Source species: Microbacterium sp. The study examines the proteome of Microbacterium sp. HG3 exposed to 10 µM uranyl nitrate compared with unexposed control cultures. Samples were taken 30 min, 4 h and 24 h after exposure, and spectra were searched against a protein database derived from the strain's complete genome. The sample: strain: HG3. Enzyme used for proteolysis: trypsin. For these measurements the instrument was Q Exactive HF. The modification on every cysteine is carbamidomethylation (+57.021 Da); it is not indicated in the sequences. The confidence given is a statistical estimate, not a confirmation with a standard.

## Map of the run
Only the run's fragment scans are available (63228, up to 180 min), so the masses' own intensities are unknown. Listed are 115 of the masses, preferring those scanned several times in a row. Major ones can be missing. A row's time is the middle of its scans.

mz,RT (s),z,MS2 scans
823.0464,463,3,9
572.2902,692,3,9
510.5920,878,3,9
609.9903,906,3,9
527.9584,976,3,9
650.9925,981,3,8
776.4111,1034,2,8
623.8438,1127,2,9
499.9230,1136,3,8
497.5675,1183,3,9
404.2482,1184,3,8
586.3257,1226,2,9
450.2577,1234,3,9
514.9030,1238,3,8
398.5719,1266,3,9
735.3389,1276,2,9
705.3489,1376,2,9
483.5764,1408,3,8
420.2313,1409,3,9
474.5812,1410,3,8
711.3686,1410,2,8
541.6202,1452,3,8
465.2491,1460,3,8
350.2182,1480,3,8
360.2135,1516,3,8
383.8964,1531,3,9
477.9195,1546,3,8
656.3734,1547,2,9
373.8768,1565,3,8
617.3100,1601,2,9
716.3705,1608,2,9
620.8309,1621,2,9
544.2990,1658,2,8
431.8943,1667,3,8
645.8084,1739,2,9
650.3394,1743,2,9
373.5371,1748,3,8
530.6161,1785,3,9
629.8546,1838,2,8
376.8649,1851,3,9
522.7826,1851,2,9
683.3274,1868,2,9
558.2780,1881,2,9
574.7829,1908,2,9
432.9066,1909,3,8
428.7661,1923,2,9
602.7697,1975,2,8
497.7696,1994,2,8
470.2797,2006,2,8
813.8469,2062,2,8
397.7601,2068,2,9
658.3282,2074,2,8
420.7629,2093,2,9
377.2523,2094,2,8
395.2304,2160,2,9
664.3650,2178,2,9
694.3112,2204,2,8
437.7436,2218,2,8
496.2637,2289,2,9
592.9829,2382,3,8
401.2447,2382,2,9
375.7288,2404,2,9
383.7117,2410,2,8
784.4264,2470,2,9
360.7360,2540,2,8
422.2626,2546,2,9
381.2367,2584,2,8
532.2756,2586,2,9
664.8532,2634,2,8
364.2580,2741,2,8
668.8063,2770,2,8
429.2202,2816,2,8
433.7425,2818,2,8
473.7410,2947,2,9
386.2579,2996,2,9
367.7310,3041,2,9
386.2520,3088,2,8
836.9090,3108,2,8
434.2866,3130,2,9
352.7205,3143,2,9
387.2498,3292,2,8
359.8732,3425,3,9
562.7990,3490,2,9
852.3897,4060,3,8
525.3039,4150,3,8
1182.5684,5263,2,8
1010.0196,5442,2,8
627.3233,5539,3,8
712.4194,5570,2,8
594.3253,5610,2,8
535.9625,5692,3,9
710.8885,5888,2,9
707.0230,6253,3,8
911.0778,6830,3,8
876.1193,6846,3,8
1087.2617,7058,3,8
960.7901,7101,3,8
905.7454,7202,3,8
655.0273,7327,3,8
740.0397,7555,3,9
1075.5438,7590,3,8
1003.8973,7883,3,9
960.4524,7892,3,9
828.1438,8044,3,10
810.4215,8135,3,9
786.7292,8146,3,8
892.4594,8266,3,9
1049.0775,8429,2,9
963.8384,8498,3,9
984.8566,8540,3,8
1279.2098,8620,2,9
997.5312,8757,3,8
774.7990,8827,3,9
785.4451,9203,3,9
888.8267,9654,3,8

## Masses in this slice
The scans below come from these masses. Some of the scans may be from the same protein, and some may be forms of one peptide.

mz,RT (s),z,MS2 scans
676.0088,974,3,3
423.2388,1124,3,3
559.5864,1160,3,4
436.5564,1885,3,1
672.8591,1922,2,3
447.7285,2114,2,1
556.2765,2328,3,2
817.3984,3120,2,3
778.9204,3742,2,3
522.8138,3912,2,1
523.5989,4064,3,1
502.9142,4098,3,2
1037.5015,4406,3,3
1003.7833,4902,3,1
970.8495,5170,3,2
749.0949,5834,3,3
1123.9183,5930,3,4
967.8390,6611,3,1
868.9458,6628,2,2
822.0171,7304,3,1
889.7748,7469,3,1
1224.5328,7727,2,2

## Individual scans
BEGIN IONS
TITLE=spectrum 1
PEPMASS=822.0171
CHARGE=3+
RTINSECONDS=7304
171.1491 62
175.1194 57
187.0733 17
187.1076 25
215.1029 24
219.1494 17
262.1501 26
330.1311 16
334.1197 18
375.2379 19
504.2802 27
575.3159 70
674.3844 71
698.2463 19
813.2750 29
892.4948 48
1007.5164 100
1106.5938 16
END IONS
First choice: WM[+15.9949]CGFDTEEADVDAFVAELSR
How sure: confident
Labelled peaks: y1 at 175.1194 | AD internal at 187.0733 | DV-CO internal at 187.1076 | DV internal at 215.1029 | y2 at 262.1501 | EEA internal at 330.1311 | b2 at 334.1197 | y3 at 375.2379 | y4 at 504.2802 | y5 at 575.3159 | y6 at 674.3844 | b5 at 698.2463 | b6 at 813.2750 | y8 at 892.4948 | y9 at 1007.5164 | y10 at 1106.5938

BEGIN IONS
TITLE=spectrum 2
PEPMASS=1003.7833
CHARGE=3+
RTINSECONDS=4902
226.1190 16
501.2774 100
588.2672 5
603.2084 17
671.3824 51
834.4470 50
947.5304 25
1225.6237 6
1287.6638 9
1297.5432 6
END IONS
First choice: GVGDSTAVTCYDAPQM[+15.9949]DDYLYGIPSAAR
How sure: probable
Labelled peaks: PQ internal at 226.1190 | y5 at 501.2774 | b7 at 588.2672 | PQM[+15.9949]DD internal at 603.2084 | y7 at 671.3824 | y8 at 834.4470 | y9 at 947.5304 | y11 at 1225.6237 | b13 at 1297.5432

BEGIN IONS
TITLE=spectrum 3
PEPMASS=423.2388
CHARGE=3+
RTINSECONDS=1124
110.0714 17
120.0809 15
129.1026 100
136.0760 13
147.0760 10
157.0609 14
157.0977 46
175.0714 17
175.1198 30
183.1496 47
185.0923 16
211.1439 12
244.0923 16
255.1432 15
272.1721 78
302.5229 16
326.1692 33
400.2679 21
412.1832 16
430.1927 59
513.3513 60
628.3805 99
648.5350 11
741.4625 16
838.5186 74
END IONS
First choice: PSSSAPIDIKPR
How sure: confident
Labelled peaks: SS-CO internal at 147.0760 | SS-H2O internal at 157.0609 | a2 at 157.0977 | SS internal at 175.0714 | y1 at 175.1198 | PI-CO internal at 183.1496 | b2 at 185.0923 | PI internal at 211.1439 | y2-NH3 at 255.1432 | y2 at 272.1721 | PID internal at 326.1692 | y3 at 400.2679 | b5-H2O at 412.1832 | b5 at 430.1927 | y4 at 513.3513 | y5 at 628.3805 | y6 at 741.4625 | y7 at 838.5186

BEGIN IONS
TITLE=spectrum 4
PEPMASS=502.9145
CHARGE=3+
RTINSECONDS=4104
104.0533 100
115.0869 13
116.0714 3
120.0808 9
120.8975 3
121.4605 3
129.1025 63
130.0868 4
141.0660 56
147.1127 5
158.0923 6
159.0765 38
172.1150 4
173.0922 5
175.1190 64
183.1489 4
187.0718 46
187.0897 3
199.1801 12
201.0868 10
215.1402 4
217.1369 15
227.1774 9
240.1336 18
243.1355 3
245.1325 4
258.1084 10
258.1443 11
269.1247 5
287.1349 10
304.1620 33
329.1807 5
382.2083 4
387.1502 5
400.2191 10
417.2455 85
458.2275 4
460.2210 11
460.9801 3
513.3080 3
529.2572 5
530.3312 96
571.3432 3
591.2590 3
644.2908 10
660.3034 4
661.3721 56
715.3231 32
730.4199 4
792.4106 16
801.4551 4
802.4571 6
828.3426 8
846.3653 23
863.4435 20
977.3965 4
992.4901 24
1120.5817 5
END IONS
First choice: ADAEKEAMMLLER
How sure: confident
Source protein: Amino acid ABC transporter ATP-binding protein (NMQ05_06630, A0ACD4BBJ2, Microbacterium maritypicum)
Labelled peaks: imm(M) at 104.0533 | y1-NH3 at 158.0923 | a2 at 159.0765 | AE-CO internal at 173.0922 | y1 at 175.1190 | b2 at 187.0718 | LL-CO internal at 199.1801 | AE internal at 201.0868 | LE-CO internal at 215.1402 | ML-CO internal at 217.1369 | LL internal at 227.1774 | EK-H2O internal at 240.1336 | LE internal at 243.1355 | ML internal at 245.1325 | b3 at 258.1084 | EK internal at 258.1443 | y2-NH3 at 287.1349 | y2 at 304.1620 | AEK internal at 329.1807 | b4 at 387.1502 | y3-NH3 at 400.2191 | y3 at 417.2455 | AEKE internal at 458.2275 | KEAM internal at 460.2210 | y4-NH3 at 513.3080 | y4 at 530.3312 | b6 at 644.2908 | y5 at 661.3721 | b7 at 715.3231 | y6 at 792.4106 | b8 at 846.3653 | y7 at 863.4435 | b9 at 977.3965 | y8 at 992.4901 | y9 at 1120.5817

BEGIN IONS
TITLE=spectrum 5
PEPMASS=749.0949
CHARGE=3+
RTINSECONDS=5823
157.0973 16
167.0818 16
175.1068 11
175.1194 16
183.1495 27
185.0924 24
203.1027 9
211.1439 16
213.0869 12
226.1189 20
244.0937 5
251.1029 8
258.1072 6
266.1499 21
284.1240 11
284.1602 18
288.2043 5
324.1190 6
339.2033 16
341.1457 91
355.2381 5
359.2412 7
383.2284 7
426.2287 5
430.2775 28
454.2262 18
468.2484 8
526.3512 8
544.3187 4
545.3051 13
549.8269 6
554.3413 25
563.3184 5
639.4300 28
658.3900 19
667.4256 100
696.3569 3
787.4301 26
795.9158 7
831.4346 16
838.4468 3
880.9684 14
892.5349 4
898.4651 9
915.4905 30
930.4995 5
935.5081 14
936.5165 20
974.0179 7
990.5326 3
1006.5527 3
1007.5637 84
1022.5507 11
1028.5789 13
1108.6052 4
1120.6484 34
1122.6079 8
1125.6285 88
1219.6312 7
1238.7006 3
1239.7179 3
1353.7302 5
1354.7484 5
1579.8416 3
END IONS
First choice: RGALGVLPQDLPLQELDAAIR
How sure: confident
Labelled peaks: GV internal at 157.0973 | y1 at 175.1194 | LP-CO internal at 183.1495 | LP internal at 211.1439 | PQ internal at 226.1189 | QD internal at 244.0937 | QE internal at 258.1072 | y2 at 288.2043 | LPQ internal at 339.2033 | PQD internal at 341.1457 | y3 at 359.2412 | y4 at 430.2775 | PLQE internal at 468.2484 | y5 at 545.3051 | b6 at 554.3413 | y10++ at 563.3184 | a7 at 639.4300 | y6 at 658.3900 | b7 at 667.4256 | PLQELD internal at 696.3569 | y7 at 787.4301 | b9 at 892.5349 | y8-NH3 at 898.4651 | y8 at 915.4905 | b18-NH3++ at 935.5081 | b10-NH3 at 990.5326 | b10 at 1007.5637 | y9 at 1028.5789 | y10-NH3 at 1108.6052 | b11 at 1120.6484 | y10 at 1125.6285 | y11 at 1238.7006 | y12 at 1353.7302

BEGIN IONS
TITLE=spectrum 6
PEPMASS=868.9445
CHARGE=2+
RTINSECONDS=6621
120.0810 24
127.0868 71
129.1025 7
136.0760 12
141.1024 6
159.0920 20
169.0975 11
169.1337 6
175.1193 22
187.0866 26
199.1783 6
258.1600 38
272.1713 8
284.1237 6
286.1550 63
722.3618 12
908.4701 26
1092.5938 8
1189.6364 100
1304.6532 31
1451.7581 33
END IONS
First choice: VWFDPALSVTYWPR
How sure: confident
Labelled peaks: imm(F) at 120.0810 | imm(Y) at 136.0760 | PA-CO internal at 141.1024 | imm(W) at 159.0920 | PA internal at 169.0975 | y1 at 175.1193 | a2 at 258.1600 | y2 at 272.1713 | DPA internal at 284.1237 | b2 at 286.1550 | y5 at 722.3618 | y7 at 908.4701 | y9 at 1092.5938 | y10 at 1189.6364 | y11 at 1304.6532

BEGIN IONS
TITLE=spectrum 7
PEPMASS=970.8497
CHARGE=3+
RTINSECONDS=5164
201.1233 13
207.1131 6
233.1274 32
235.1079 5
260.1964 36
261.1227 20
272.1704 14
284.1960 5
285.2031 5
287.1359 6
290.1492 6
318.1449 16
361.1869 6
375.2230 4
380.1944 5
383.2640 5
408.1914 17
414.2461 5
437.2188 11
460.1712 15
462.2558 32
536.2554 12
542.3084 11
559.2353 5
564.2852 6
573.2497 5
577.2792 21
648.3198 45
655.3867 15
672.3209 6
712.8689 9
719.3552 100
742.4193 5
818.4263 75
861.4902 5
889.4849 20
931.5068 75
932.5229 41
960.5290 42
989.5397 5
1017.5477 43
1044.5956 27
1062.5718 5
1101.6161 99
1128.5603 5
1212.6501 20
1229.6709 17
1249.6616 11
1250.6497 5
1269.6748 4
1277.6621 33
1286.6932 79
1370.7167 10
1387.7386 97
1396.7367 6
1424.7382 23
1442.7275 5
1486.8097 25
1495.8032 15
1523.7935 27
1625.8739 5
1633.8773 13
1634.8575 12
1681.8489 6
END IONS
First choice: RKEQISFAGPYFVTGQGLLVAADSDIK
How sure: confident
Labelled peaks: IS internal at 201.1233 | SF-CO internal at 207.1131 | PY-CO internal at 233.1274 | SF internal at 235.1079 | y2 at 260.1964 | PY internal at 261.1227 | GLL internal at 284.1960 | b2 at 285.2031 | TGQ internal at 287.1359 | GPY internal at 318.1449 | y3 at 375.2230 | GLLV internal at 383.2640 | PYF internal at 408.1914 | b3 at 414.2461 | y4 at 462.2558 | b4 at 542.3084 | y5 at 577.2792 | y6 at 648.3198 | b5 at 655.3867 | b12++ at 712.8689 | y7 at 719.3552 | b6 at 742.4193 | y8 at 818.4263 | a7 at 861.4902 | b7 at 889.4849 | y9 at 931.5068 | b8 at 960.5290 | b9 at 1017.5477 | y10 at 1044.5956 | y11 at 1101.6161 | y12-NH3 at 1212.6501 | y12 at 1229.6709 | a11 at 1249.6616 | y13-NH3 at 1269.6748 | b11 at 1277.6621 | y13 at 1286.6932 | y14-NH3 at 1370.7167 | y14 at 1387.7386 | a12 at 1396.7367 | b12 at 1424.7382 | y15 at 1486.8097 | a13 at 1495.8032 | b13 at 1523.7935 | y16 at 1633.8773

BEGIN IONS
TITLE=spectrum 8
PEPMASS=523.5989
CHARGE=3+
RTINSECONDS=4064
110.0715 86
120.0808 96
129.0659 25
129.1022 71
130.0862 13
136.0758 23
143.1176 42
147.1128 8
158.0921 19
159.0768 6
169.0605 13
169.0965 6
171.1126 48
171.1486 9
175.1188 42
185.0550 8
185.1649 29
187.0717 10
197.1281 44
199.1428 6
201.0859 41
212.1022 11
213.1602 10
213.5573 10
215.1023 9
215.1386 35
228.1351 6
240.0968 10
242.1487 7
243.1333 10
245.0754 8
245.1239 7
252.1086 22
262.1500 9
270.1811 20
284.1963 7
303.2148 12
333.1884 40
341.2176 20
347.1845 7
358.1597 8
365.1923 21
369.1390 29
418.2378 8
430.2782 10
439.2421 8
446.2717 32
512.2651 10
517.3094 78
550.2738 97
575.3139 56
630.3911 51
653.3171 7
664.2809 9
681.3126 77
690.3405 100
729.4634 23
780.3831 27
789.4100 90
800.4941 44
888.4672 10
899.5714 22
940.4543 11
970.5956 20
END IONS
First choice: HNIGQMVVDELASR
How sure: confident
Source protein: Peptidyl-tRNA hydrolase (pth, A0A4Y4B3Y8, Microbacterium maritypicum)
Labelled peaks: imm(H) at 110.0715 | IG-CO internal at 143.1176 | y1-NH3 at 158.0921 | AS internal at 159.0768 | IG internal at 171.1126 | VV-CO internal at 171.1486 | y1 at 175.1188 | VV internal at 199.1428 | VD internal at 215.1023 | EL-CO internal at 215.1386 | NI internal at 228.1351 | EL internal at 243.1333 | DE internal at 245.0754 | y2-NH3 at 245.1239 | b2 at 252.1086 | y2 at 262.1500 | y3 at 333.1884 | b3-H2O at 347.1845 | DEL internal at 358.1597 | b3 at 365.1923 | y4 at 446.2717 | b5 at 550.2738 | y5 at 575.3139 | a6 at 653.3171 | b6-NH3 at 664.2809 | b6 at 681.3126 | y6 at 690.3405 | b7 at 780.3831 | y7 at 789.4100
Further peaks fit a co-eluting peptide: EGAEIVAVAVIVDRK, charge 3, m/z 523.64; its peaks: y1 at 147.1128 | b2 at 187.0717 | y2 at 303.2148 | y3 at 418.2378 | y4 at 517.3094 | y5 at 630.3911 | y6 at 729.4634 | y7 at 800.4941 | y8 at 899.5714

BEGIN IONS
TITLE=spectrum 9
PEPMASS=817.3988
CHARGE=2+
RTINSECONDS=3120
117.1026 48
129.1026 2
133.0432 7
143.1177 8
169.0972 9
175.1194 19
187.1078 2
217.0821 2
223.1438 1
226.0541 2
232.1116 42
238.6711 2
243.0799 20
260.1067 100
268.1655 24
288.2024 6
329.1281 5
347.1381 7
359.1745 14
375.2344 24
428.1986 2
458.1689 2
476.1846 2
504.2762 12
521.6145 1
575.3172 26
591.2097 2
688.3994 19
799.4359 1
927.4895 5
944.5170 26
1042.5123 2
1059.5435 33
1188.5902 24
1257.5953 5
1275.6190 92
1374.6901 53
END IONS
First choice: VCVSEDQQLAESLR
How sure: confident
Labelled peaks: imm(C(cam)) at 133.0432 | VS-H2O internal at 169.0972 | y1 at 175.1194 | VS internal at 187.1078 | SE internal at 217.0821 | a2 at 232.1116 | b2 at 260.1067 | y2 at 288.2024 | CVS-H2O internal at 329.1281 | CVS internal at 347.1381 | b3 at 359.1745 | y3 at 375.2344 | b4-H2O at 428.1986 | CVSE internal at 476.1846 | y4 at 504.2762 | y5 at 575.3172 | y6 at 688.3994 | y7-NH3 at 799.4359 | y8-NH3 at 927.4895 | y8 at 944.5170 | y9-NH3 at 1042.5123 | y9 at 1059.5435 | y10 at 1188.5902 | y11-H2O at 1257.5953 | y11 at 1275.6190 | y12 at 1374.6901

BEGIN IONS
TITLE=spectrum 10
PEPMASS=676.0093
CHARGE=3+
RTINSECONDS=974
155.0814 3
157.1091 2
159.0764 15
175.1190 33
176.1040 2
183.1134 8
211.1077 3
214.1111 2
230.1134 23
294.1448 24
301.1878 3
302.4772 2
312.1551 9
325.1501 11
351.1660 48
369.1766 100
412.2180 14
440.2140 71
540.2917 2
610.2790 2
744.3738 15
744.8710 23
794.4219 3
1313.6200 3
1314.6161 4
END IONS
First choice: unknown

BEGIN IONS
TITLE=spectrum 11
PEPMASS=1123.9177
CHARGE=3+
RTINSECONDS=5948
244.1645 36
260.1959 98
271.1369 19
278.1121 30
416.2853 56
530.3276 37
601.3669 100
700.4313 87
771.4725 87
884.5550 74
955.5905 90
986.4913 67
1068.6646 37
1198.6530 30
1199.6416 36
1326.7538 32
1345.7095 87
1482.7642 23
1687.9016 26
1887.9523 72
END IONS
First choice: YNTGPKPLDLVFHGGSGSTDEEIALAVANGVIK
How sure: probable
Labelled peaks: y2 at 260.1959 | NGV internal at 271.1369 | b2 at 278.1121 | y4 at 416.2853 | y5 at 530.3276 | y6 at 601.3669 | y7 at 700.4313 | y8 at 771.4725 | y9 at 884.5550 | y10 at 955.5905 | b9 at 986.4913 | y11 at 1068.6646 | b11 at 1198.6530 | y13 at 1326.7538 | b12 at 1345.7095 | b13 at 1482.7642 | y20 at 1887.9523

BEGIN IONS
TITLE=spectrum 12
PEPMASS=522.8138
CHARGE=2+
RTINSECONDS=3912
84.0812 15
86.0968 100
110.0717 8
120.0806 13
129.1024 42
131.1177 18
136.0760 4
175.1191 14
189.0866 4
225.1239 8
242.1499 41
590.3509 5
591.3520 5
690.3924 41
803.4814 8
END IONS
First choice: LQLPAALYR
How sure: probable
Source protein: Membrane protein (MLI01_15050, A0A4Y4B865, Microbacterium maritypicum)
Labelled peaks: imm(L/I) at 86.0968 | imm(Y) at 136.0760 | y1 at 175.1191 | b2-NH3 at 225.1239 | b2 at 242.1499 | y6 at 690.3924 | y7 at 803.4814

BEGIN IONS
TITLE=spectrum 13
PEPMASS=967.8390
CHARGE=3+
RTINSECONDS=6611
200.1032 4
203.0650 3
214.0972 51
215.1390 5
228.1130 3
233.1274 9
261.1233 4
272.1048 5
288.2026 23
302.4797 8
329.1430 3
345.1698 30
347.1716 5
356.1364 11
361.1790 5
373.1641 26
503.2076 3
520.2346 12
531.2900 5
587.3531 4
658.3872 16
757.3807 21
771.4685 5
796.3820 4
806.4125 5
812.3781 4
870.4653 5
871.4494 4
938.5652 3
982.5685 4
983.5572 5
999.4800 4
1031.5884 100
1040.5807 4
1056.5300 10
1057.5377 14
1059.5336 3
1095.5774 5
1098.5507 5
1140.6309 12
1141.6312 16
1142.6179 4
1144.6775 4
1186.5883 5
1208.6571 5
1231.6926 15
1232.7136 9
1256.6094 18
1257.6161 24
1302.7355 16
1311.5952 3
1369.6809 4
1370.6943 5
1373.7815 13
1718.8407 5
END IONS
First choice: ELDGKDGVGQVSDNLAASLPYIAVVVDR picked at isotope +1
How sure: probable
Could also be: ELDGKDGVGQVSDN[+0.9840]LAASLPYIAVVVDR (unlikely)
Labelled peaks for the leading candidate: a2 at 215.1390 | DGVG internal at 329.1430 | y5 at 587.3531 | y6 at 658.3872 | y7 at 771.4685 | b8-H2O at 796.3820 | b10 at 999.4800 | y9 at 1031.5884 | b21-H2O++ at 1056.5300 | b11 at 1098.5507 | y10 at 1144.6775 | y11 at 1231.6926 | y12 at 1302.7355 | y13 at 1373.7815

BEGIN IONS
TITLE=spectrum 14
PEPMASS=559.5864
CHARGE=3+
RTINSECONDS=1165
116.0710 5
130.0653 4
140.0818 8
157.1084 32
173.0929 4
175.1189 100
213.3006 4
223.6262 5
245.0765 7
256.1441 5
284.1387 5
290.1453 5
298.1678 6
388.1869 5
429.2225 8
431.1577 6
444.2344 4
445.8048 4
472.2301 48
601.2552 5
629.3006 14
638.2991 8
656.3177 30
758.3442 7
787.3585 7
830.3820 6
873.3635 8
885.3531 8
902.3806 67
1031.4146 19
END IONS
First choice: RWEPSMDEAERDR
How sure: confident
Labelled peaks: y1-H2O at 157.1084 | y1 at 175.1189 | y3++ at 223.6262 | DE internal at 245.0765 | y2 at 290.1453 | y6++ at 388.1869 | y3-NH3 at 429.2225 | PSMD internal at 431.1577 | a3 at 444.2344 | b3 at 472.2301 | y5-NH3 at 629.3006 | b5-H2O at 638.2991 | b5 at 656.3177 | y6-NH3 at 758.3442 | b6 at 787.3585 | y7-NH3 at 873.3635 | b7-NH3 at 885.3531 | b7 at 902.3806 | b8 at 1031.4146

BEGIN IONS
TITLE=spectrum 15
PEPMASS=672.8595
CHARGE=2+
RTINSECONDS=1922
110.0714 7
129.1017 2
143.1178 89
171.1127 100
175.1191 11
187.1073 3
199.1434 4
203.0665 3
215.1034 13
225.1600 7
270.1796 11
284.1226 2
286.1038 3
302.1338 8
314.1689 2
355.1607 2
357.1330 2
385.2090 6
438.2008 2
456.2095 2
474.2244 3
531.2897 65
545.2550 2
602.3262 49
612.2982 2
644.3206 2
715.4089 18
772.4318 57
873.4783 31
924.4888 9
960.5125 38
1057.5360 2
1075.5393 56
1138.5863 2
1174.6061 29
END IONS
First choice: AVVDSTGLAPTASR
How sure: confident
Labelled peaks: a2 at 143.1178 | b2 at 171.1127 | y1 at 175.1191 | VD-CO internal at 187.1073 | VV internal at 199.1434 | DS internal at 203.0665 | VD internal at 215.1034 | b3 at 270.1796 | VDS-H2O internal at 284.1226 | VDS internal at 302.1338 | VVD internal at 314.1689 | b4 at 385.2090 | y5 at 531.2897 | y6 at 602.3262 | b7-H2O at 612.2982 | y7 at 715.4089 | y8 at 772.4318 | y9 at 873.4783 | y10 at 960.5125 | y11-H2O at 1057.5360 | y11 at 1075.5393 | y12 at 1174.6061

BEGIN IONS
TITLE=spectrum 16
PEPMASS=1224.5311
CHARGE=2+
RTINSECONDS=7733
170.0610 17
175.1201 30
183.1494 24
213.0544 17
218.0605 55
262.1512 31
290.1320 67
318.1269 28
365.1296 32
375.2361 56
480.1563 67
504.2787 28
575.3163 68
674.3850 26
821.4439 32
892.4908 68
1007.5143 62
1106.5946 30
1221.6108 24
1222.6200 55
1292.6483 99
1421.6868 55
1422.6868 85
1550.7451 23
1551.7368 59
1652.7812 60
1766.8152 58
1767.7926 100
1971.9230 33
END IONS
Compared with scan 1, the neutral mass is about 15.98 Da lighter. The peaks in common include scan 1's y2, y3, y4, y5, y6, y8, y9 and y10.
First choice: WMCGFDTEEADVDAFVAELSR
How sure: confident
Labelled peaks: y1 at 175.1201 | CG internal at 218.0605 | y2 at 262.1512 | a2 at 290.1320 | b2 at 318.1269 | CGF internal at 365.1296 | y3 at 375.2361 | CGFD internal at 480.1563 | y4 at 504.2787 | y5 at 575.3163 | y6 at 674.3850 | y7 at 821.4439 | y8 at 892.4908 | y9 at 1007.5143 | y10 at 1106.5946 | y11 at 1221.6108 | y12 at 1292.6483 | y13 at 1421.6868 | y13 isotope at 1422.6868 | y14 at 1550.7451 | y16 at 1766.8152

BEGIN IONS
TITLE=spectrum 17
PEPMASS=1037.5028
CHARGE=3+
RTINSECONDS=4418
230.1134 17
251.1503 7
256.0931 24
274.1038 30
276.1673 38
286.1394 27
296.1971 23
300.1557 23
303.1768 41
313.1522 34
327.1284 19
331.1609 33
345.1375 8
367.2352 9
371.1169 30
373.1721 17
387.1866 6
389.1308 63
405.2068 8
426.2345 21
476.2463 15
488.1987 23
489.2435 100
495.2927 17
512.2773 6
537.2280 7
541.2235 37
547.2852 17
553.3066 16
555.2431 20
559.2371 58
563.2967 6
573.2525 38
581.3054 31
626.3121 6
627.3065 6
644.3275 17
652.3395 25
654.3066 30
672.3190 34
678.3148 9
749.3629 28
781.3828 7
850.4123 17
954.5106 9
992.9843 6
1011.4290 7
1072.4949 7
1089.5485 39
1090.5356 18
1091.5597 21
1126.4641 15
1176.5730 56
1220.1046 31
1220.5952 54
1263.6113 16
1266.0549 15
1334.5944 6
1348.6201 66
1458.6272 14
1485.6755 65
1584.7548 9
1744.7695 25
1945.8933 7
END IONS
First choice: AIDGTDVPVVAQSICVHGDSPGSVAMAAETR
How sure: confident
Labelled peaks: y4-NH3++ at 230.1134 | DGT-H2O internal at 256.0931 | DGT internal at 274.1038 | y2 at 276.1673 | IDG internal at 286.1394 | VPV internal at 296.1971 | b3 at 300.1557 | PVVA internal at 367.2352 | GTDV internal at 373.1721 | IDGT internal at 387.1866 | DGTD internal at 389.1308 | y3 at 405.2068 | y4 at 476.2463 | PVVAQ internal at 495.2927 | y5 at 547.2852 | b6-H2O at 555.2431 | b6 at 573.2525 | a7 at 644.3275 | b7-H2O at 654.3066 | b7 at 672.3190 | y6 at 678.3148 | y7 at 749.3629 | y21++ at 1072.4949 | y11 at 1089.5485 | y12 at 1176.5730 | y24++ at 1220.1046 | y14 at 1348.6201 | y15 at 1485.6755 | y16 at 1584.7548 | y17 at 1744.7695
Further peaks fit a co-eluting peptide: SAATLHAEDDDFGQPGTLYRDVFDGEQR, charge 3, m/z 1037.47; its peaks: y2 at 303.1768 | b4 at 331.1609 | y4 at 489.2435 | b6 at 581.3054 | b7 at 652.3395 | b8 at 781.3828 | y7 at 850.4123 | b11 at 1126.4641

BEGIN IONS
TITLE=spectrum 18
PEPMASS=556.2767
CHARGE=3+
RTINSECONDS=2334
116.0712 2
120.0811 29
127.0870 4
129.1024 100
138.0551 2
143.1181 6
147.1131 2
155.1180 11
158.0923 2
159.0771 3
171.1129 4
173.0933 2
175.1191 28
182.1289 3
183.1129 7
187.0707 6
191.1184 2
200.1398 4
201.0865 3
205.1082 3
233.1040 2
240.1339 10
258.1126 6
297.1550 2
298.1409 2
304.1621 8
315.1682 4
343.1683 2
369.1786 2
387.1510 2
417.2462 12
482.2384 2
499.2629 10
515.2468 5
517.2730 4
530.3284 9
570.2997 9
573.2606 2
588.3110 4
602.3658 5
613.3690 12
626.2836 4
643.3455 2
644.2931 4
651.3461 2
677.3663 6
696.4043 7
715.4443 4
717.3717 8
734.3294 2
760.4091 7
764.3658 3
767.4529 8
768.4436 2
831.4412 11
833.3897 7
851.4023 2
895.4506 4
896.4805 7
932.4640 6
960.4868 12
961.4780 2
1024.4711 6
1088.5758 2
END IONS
Compared with scan 4, the neutral mass is about 160.09 Da heavier. Recurring here: scan 4's y1, y2, y3 and y4.
First choice: KADAEKEAM[+15.9949]M[+15.9949]LLER
How sure: confident
Source protein: Amino acid ABC transporter ATP-binding protein (NMQ05_06630, A0ACD4BBJ2, Microbacterium maritypicum)
Labelled peaks: y1-NH3 at 158.0923 | y1 at 175.1191 | b2-H2O at 182.1289 | b2-NH3 at 183.1129 | b2 at 200.1398 | b3-H2O at 297.1550 | b3-NH3 at 298.1409 | y2 at 304.1621 | b3 at 315.1682 | b4-NH3 at 369.1786 | ADAE internal at 387.1510 | y3 at 417.2462 | b5 at 515.2468 | y4 at 530.3284 | y5-CH4SO at 613.3690 | b6 at 643.3455 | y5 at 677.3663 | y6-CH4SO at 760.4091 | y7-CH4SO at 831.4412 | y8-CH4SO at 960.4868 | y9-CH4SO at 1088.5758

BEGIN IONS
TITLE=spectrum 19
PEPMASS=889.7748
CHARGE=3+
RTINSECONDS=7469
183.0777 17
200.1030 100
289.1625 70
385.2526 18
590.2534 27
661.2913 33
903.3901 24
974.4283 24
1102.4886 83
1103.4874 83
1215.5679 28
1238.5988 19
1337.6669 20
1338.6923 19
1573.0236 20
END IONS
First choice: AGVDPLQAEIDEVILGAANQAGEDNR picked at isotope +2
How sure: probable
Labelled peaks: QA internal at 200.1030 | y2 at 289.1625 | y5 at 590.2534 | y6 at 661.2913 | y8 at 903.3901 | y9 at 974.4283 | y11 at 1102.4886 | y11 isotope at 1103.4874 | y12 at 1215.5679 | b12 at 1238.5988 | b13 at 1337.6669

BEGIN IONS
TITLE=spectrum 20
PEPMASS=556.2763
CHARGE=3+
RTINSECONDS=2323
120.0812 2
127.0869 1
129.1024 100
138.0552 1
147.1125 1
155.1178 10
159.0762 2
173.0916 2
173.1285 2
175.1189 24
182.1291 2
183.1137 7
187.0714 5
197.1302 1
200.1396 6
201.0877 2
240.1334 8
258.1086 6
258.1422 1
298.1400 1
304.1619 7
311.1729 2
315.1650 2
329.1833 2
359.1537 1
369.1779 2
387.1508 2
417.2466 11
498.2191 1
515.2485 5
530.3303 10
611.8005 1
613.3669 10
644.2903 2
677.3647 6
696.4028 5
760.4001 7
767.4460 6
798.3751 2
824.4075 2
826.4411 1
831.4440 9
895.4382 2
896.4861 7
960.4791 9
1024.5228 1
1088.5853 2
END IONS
Same precursor as scan 18 and at about the same time. The peaks in common include that scan's b2, b3, b5, y1, y2, y3, y4 and y5.
First choice: KADAEKEAM[+15.9949]M[+15.9949]LLER
How sure: confident
Source protein: Amino acid ABC transporter ATP-binding protein (NMQ05_06630, A0ACD4BBJ2, Microbacterium maritypicum)
Labelled peaks: y1 at 175.1189 | b2-H2O at 182.1291 | b2-NH3 at 183.1137 | b2 at 200.1396 | ADA internal at 258.1086 | b3-NH3 at 298.1400 | y2 at 304.1619 | AEK-H2O internal at 311.1729 | b3 at 315.1650 | AEK internal at 329.1833 | b4-NH3 at 369.1779 | ADAE internal at 387.1508 | y3 at 417.2466 | b5-NH3 at 498.2191 | b5 at 515.2485 | y4 at 530.3303 | y5-CH4SO at 613.3669 | y5 at 677.3647 | y6-CH4SO at 760.4001 | y6 at 824.4075 | y7-CH4SO at 831.4440 | y7 at 895.4382 | y8-CH4SO at 960.4791 | y9-CH4SO at 1088.5853

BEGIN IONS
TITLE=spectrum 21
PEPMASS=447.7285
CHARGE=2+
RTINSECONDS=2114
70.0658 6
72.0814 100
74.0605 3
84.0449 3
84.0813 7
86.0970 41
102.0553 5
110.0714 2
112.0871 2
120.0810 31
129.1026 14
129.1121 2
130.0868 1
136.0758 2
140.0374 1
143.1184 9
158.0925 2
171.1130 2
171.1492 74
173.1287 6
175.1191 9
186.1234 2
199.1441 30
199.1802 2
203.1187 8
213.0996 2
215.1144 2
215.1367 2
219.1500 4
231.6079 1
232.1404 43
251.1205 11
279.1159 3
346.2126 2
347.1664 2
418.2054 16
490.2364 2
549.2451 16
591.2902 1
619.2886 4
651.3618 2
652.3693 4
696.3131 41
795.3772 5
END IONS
First choice: VVFMADGR
How sure: confident
Source protein: Amino acid ABC transporter ATP-binding protein (NMQ05_06630, A0ACD4BBJ2, Microbacterium maritypicum)
Labelled peaks: imm(V) at 72.0814 | imm(R-NH3) at 112.0871 | imm(F) at 120.0810 | imm(R) at 129.1121 | y1-NH3 at 158.0925 | a2 at 171.1492 | y1 at 175.1191 | b2 at 199.1441 | y2-NH3 at 215.1144 | y2 at 232.1404 | FM-CO internal at 251.1205 | FM internal at 279.1159 | b3 at 346.2126 | y3 at 347.1664 | y4 at 418.2054 | y5 at 549.2451 | y6 at 696.3131 | y7 at 795.3772

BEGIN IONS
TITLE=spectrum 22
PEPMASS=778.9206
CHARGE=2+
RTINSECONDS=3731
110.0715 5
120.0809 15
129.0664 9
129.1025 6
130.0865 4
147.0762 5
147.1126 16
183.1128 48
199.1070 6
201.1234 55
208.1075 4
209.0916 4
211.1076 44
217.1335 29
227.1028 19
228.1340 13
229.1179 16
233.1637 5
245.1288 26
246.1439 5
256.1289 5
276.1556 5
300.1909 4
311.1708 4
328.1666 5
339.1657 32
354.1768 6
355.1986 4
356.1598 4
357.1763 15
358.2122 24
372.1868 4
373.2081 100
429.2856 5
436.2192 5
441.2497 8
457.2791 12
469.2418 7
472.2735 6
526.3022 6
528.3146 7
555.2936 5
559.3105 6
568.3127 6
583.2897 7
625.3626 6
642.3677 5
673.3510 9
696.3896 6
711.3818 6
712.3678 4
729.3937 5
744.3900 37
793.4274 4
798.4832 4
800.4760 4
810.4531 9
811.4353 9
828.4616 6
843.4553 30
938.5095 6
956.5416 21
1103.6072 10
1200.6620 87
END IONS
First choice: EVQPFLVANSVPEK
How sure: confident
Labelled peaks: imm(F) at 120.0809 | y1-H2O at 129.1025 | y1-NH3 at 130.0865 | y1 at 147.1126 | PE-CO internal at 199.1070 | a2 at 201.1234 | PE-H2O internal at 209.0916 | b2-H2O at 211.1076 | PF-CO internal at 217.1335 | PE internal at 227.1028 | VQ internal at 228.1340 | b2 at 229.1179 | PF internal at 245.1288 | y2 at 276.1556 | b3-H2O at 339.1657 | y3-H2O at 355.1986 | b3 at 357.1763 | PFL internal at 358.2122 | VANS internal at 372.1868 | y3 at 373.2081 | b4-H2O at 436.2192 | PFLV internal at 457.2791 | y4 at 472.2735 | PFLVA internal at 528.3146 | y5 at 559.3105 | b5-H2O at 583.2897 | y6 at 673.3510 | y7 at 744.3900 | y8 at 843.4553 | y9 at 956.5416 | y10 at 1103.6072 | y11 at 1200.6620

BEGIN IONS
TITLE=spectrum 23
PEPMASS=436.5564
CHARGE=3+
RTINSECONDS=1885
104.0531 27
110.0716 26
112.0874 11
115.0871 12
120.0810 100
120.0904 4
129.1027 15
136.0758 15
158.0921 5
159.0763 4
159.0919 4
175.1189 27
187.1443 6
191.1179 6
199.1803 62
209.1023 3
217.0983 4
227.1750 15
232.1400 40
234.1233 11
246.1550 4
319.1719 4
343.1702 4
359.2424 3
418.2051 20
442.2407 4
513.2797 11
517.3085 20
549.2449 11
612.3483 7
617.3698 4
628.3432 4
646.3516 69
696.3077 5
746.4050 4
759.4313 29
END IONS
Relative to scan 21, the neutral mass is about 413.20 Da heavier. Recurring here: scan 21's y1, y2, y4, y5 and y6. Moved by the same mass: that scan's b2 to 612.3483 (b6 here).
First choice: AADRVVFMADGR
How sure: confident
Source protein: Amino acid ABC transporter ATP-binding protein (NMQ05_06630, A0ACD4BBJ2, Microbacterium maritypicum)
Labelled peaks: imm(M) at 104.0531 | imm(R-NH3) at 112.0874 | a2 at 115.0871 | imm(F) at 120.0810 | y1-NH3 at 158.0921 | y1 at 175.1189 | y2 at 232.1400 | ADR internal at 343.1702 | y4 at 418.2051 | ADRV internal at 442.2407 | b5 at 513.2797 | y5 at 549.2449 | b6 at 612.3483 | y6 at 696.3077

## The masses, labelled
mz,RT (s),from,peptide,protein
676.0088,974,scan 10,unknown,-
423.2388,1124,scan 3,PSSSAPIDIKPR,-
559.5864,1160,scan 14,RWEPSMDEAERDR,-
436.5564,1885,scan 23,AADRVVFMADGR,Amino acid ABC transporter ATP-binding protein (A0ACD4BBJ2)
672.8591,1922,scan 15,AVVDSTGLAPTASR,-
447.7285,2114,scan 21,VVFMADGR,Amino acid ABC transporter ATP-binding protein (A0ACD4BBJ2)
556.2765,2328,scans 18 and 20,KADAEKEAM[+15.9949]M[+15.9949]LLER,Amino acid ABC transporter ATP-binding protein (A0ACD4BBJ2)
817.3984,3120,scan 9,VCVSEDQQLAESLR,-
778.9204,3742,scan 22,EVQPFLVANSVPEK,-
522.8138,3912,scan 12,LQLPAALYR,Membrane protein (A0A4Y4B865)
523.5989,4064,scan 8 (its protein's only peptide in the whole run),HNIGQMVVDELASR,pth (rests on one peptide)
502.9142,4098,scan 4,ADAEKEAMMLLER,Amino acid ABC transporter ATP-binding protein (A0ACD4BBJ2)
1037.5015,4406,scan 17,AIDGTDVPVVAQSICVHGDSPGSVAMAAETR,-
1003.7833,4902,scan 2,GVGDSTAVTCYDAPQM[+15.9949]DDYLYGIPSAAR,-
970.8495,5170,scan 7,RKEQISFAGPYFVTGQGLLVAADSDIK,-
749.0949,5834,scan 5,RGALGVLPQDLPLQELDAAIR,-
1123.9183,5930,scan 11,YNTGPKPLDLVFHGGSGSTDEEIALAVANGVIK,-
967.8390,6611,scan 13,ELDGKDGVGQVSDNLAASLPYIAVVVDR picked at isotope +1,-
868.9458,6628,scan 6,VWFDPALSVTYWPR,-
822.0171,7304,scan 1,WM[+15.9949]CGFDTEEADVDAFVAELSR,-
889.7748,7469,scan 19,AGVDPLQAEIDEVILGAANQAGEDNR picked at isotope +2,-
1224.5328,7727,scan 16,WMCGFDTEEADVDAFVAELSR,-

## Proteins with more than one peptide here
- Scans 4, 18, 20, 21 and 23: 4 peptides of Amino acid ABC transporter ATP-binding protein (NMQ05_06630, A0ACD4BBJ2, Microbacterium maritypicum). These scans cover residues 116-129 and 208-219 of its 248 residues.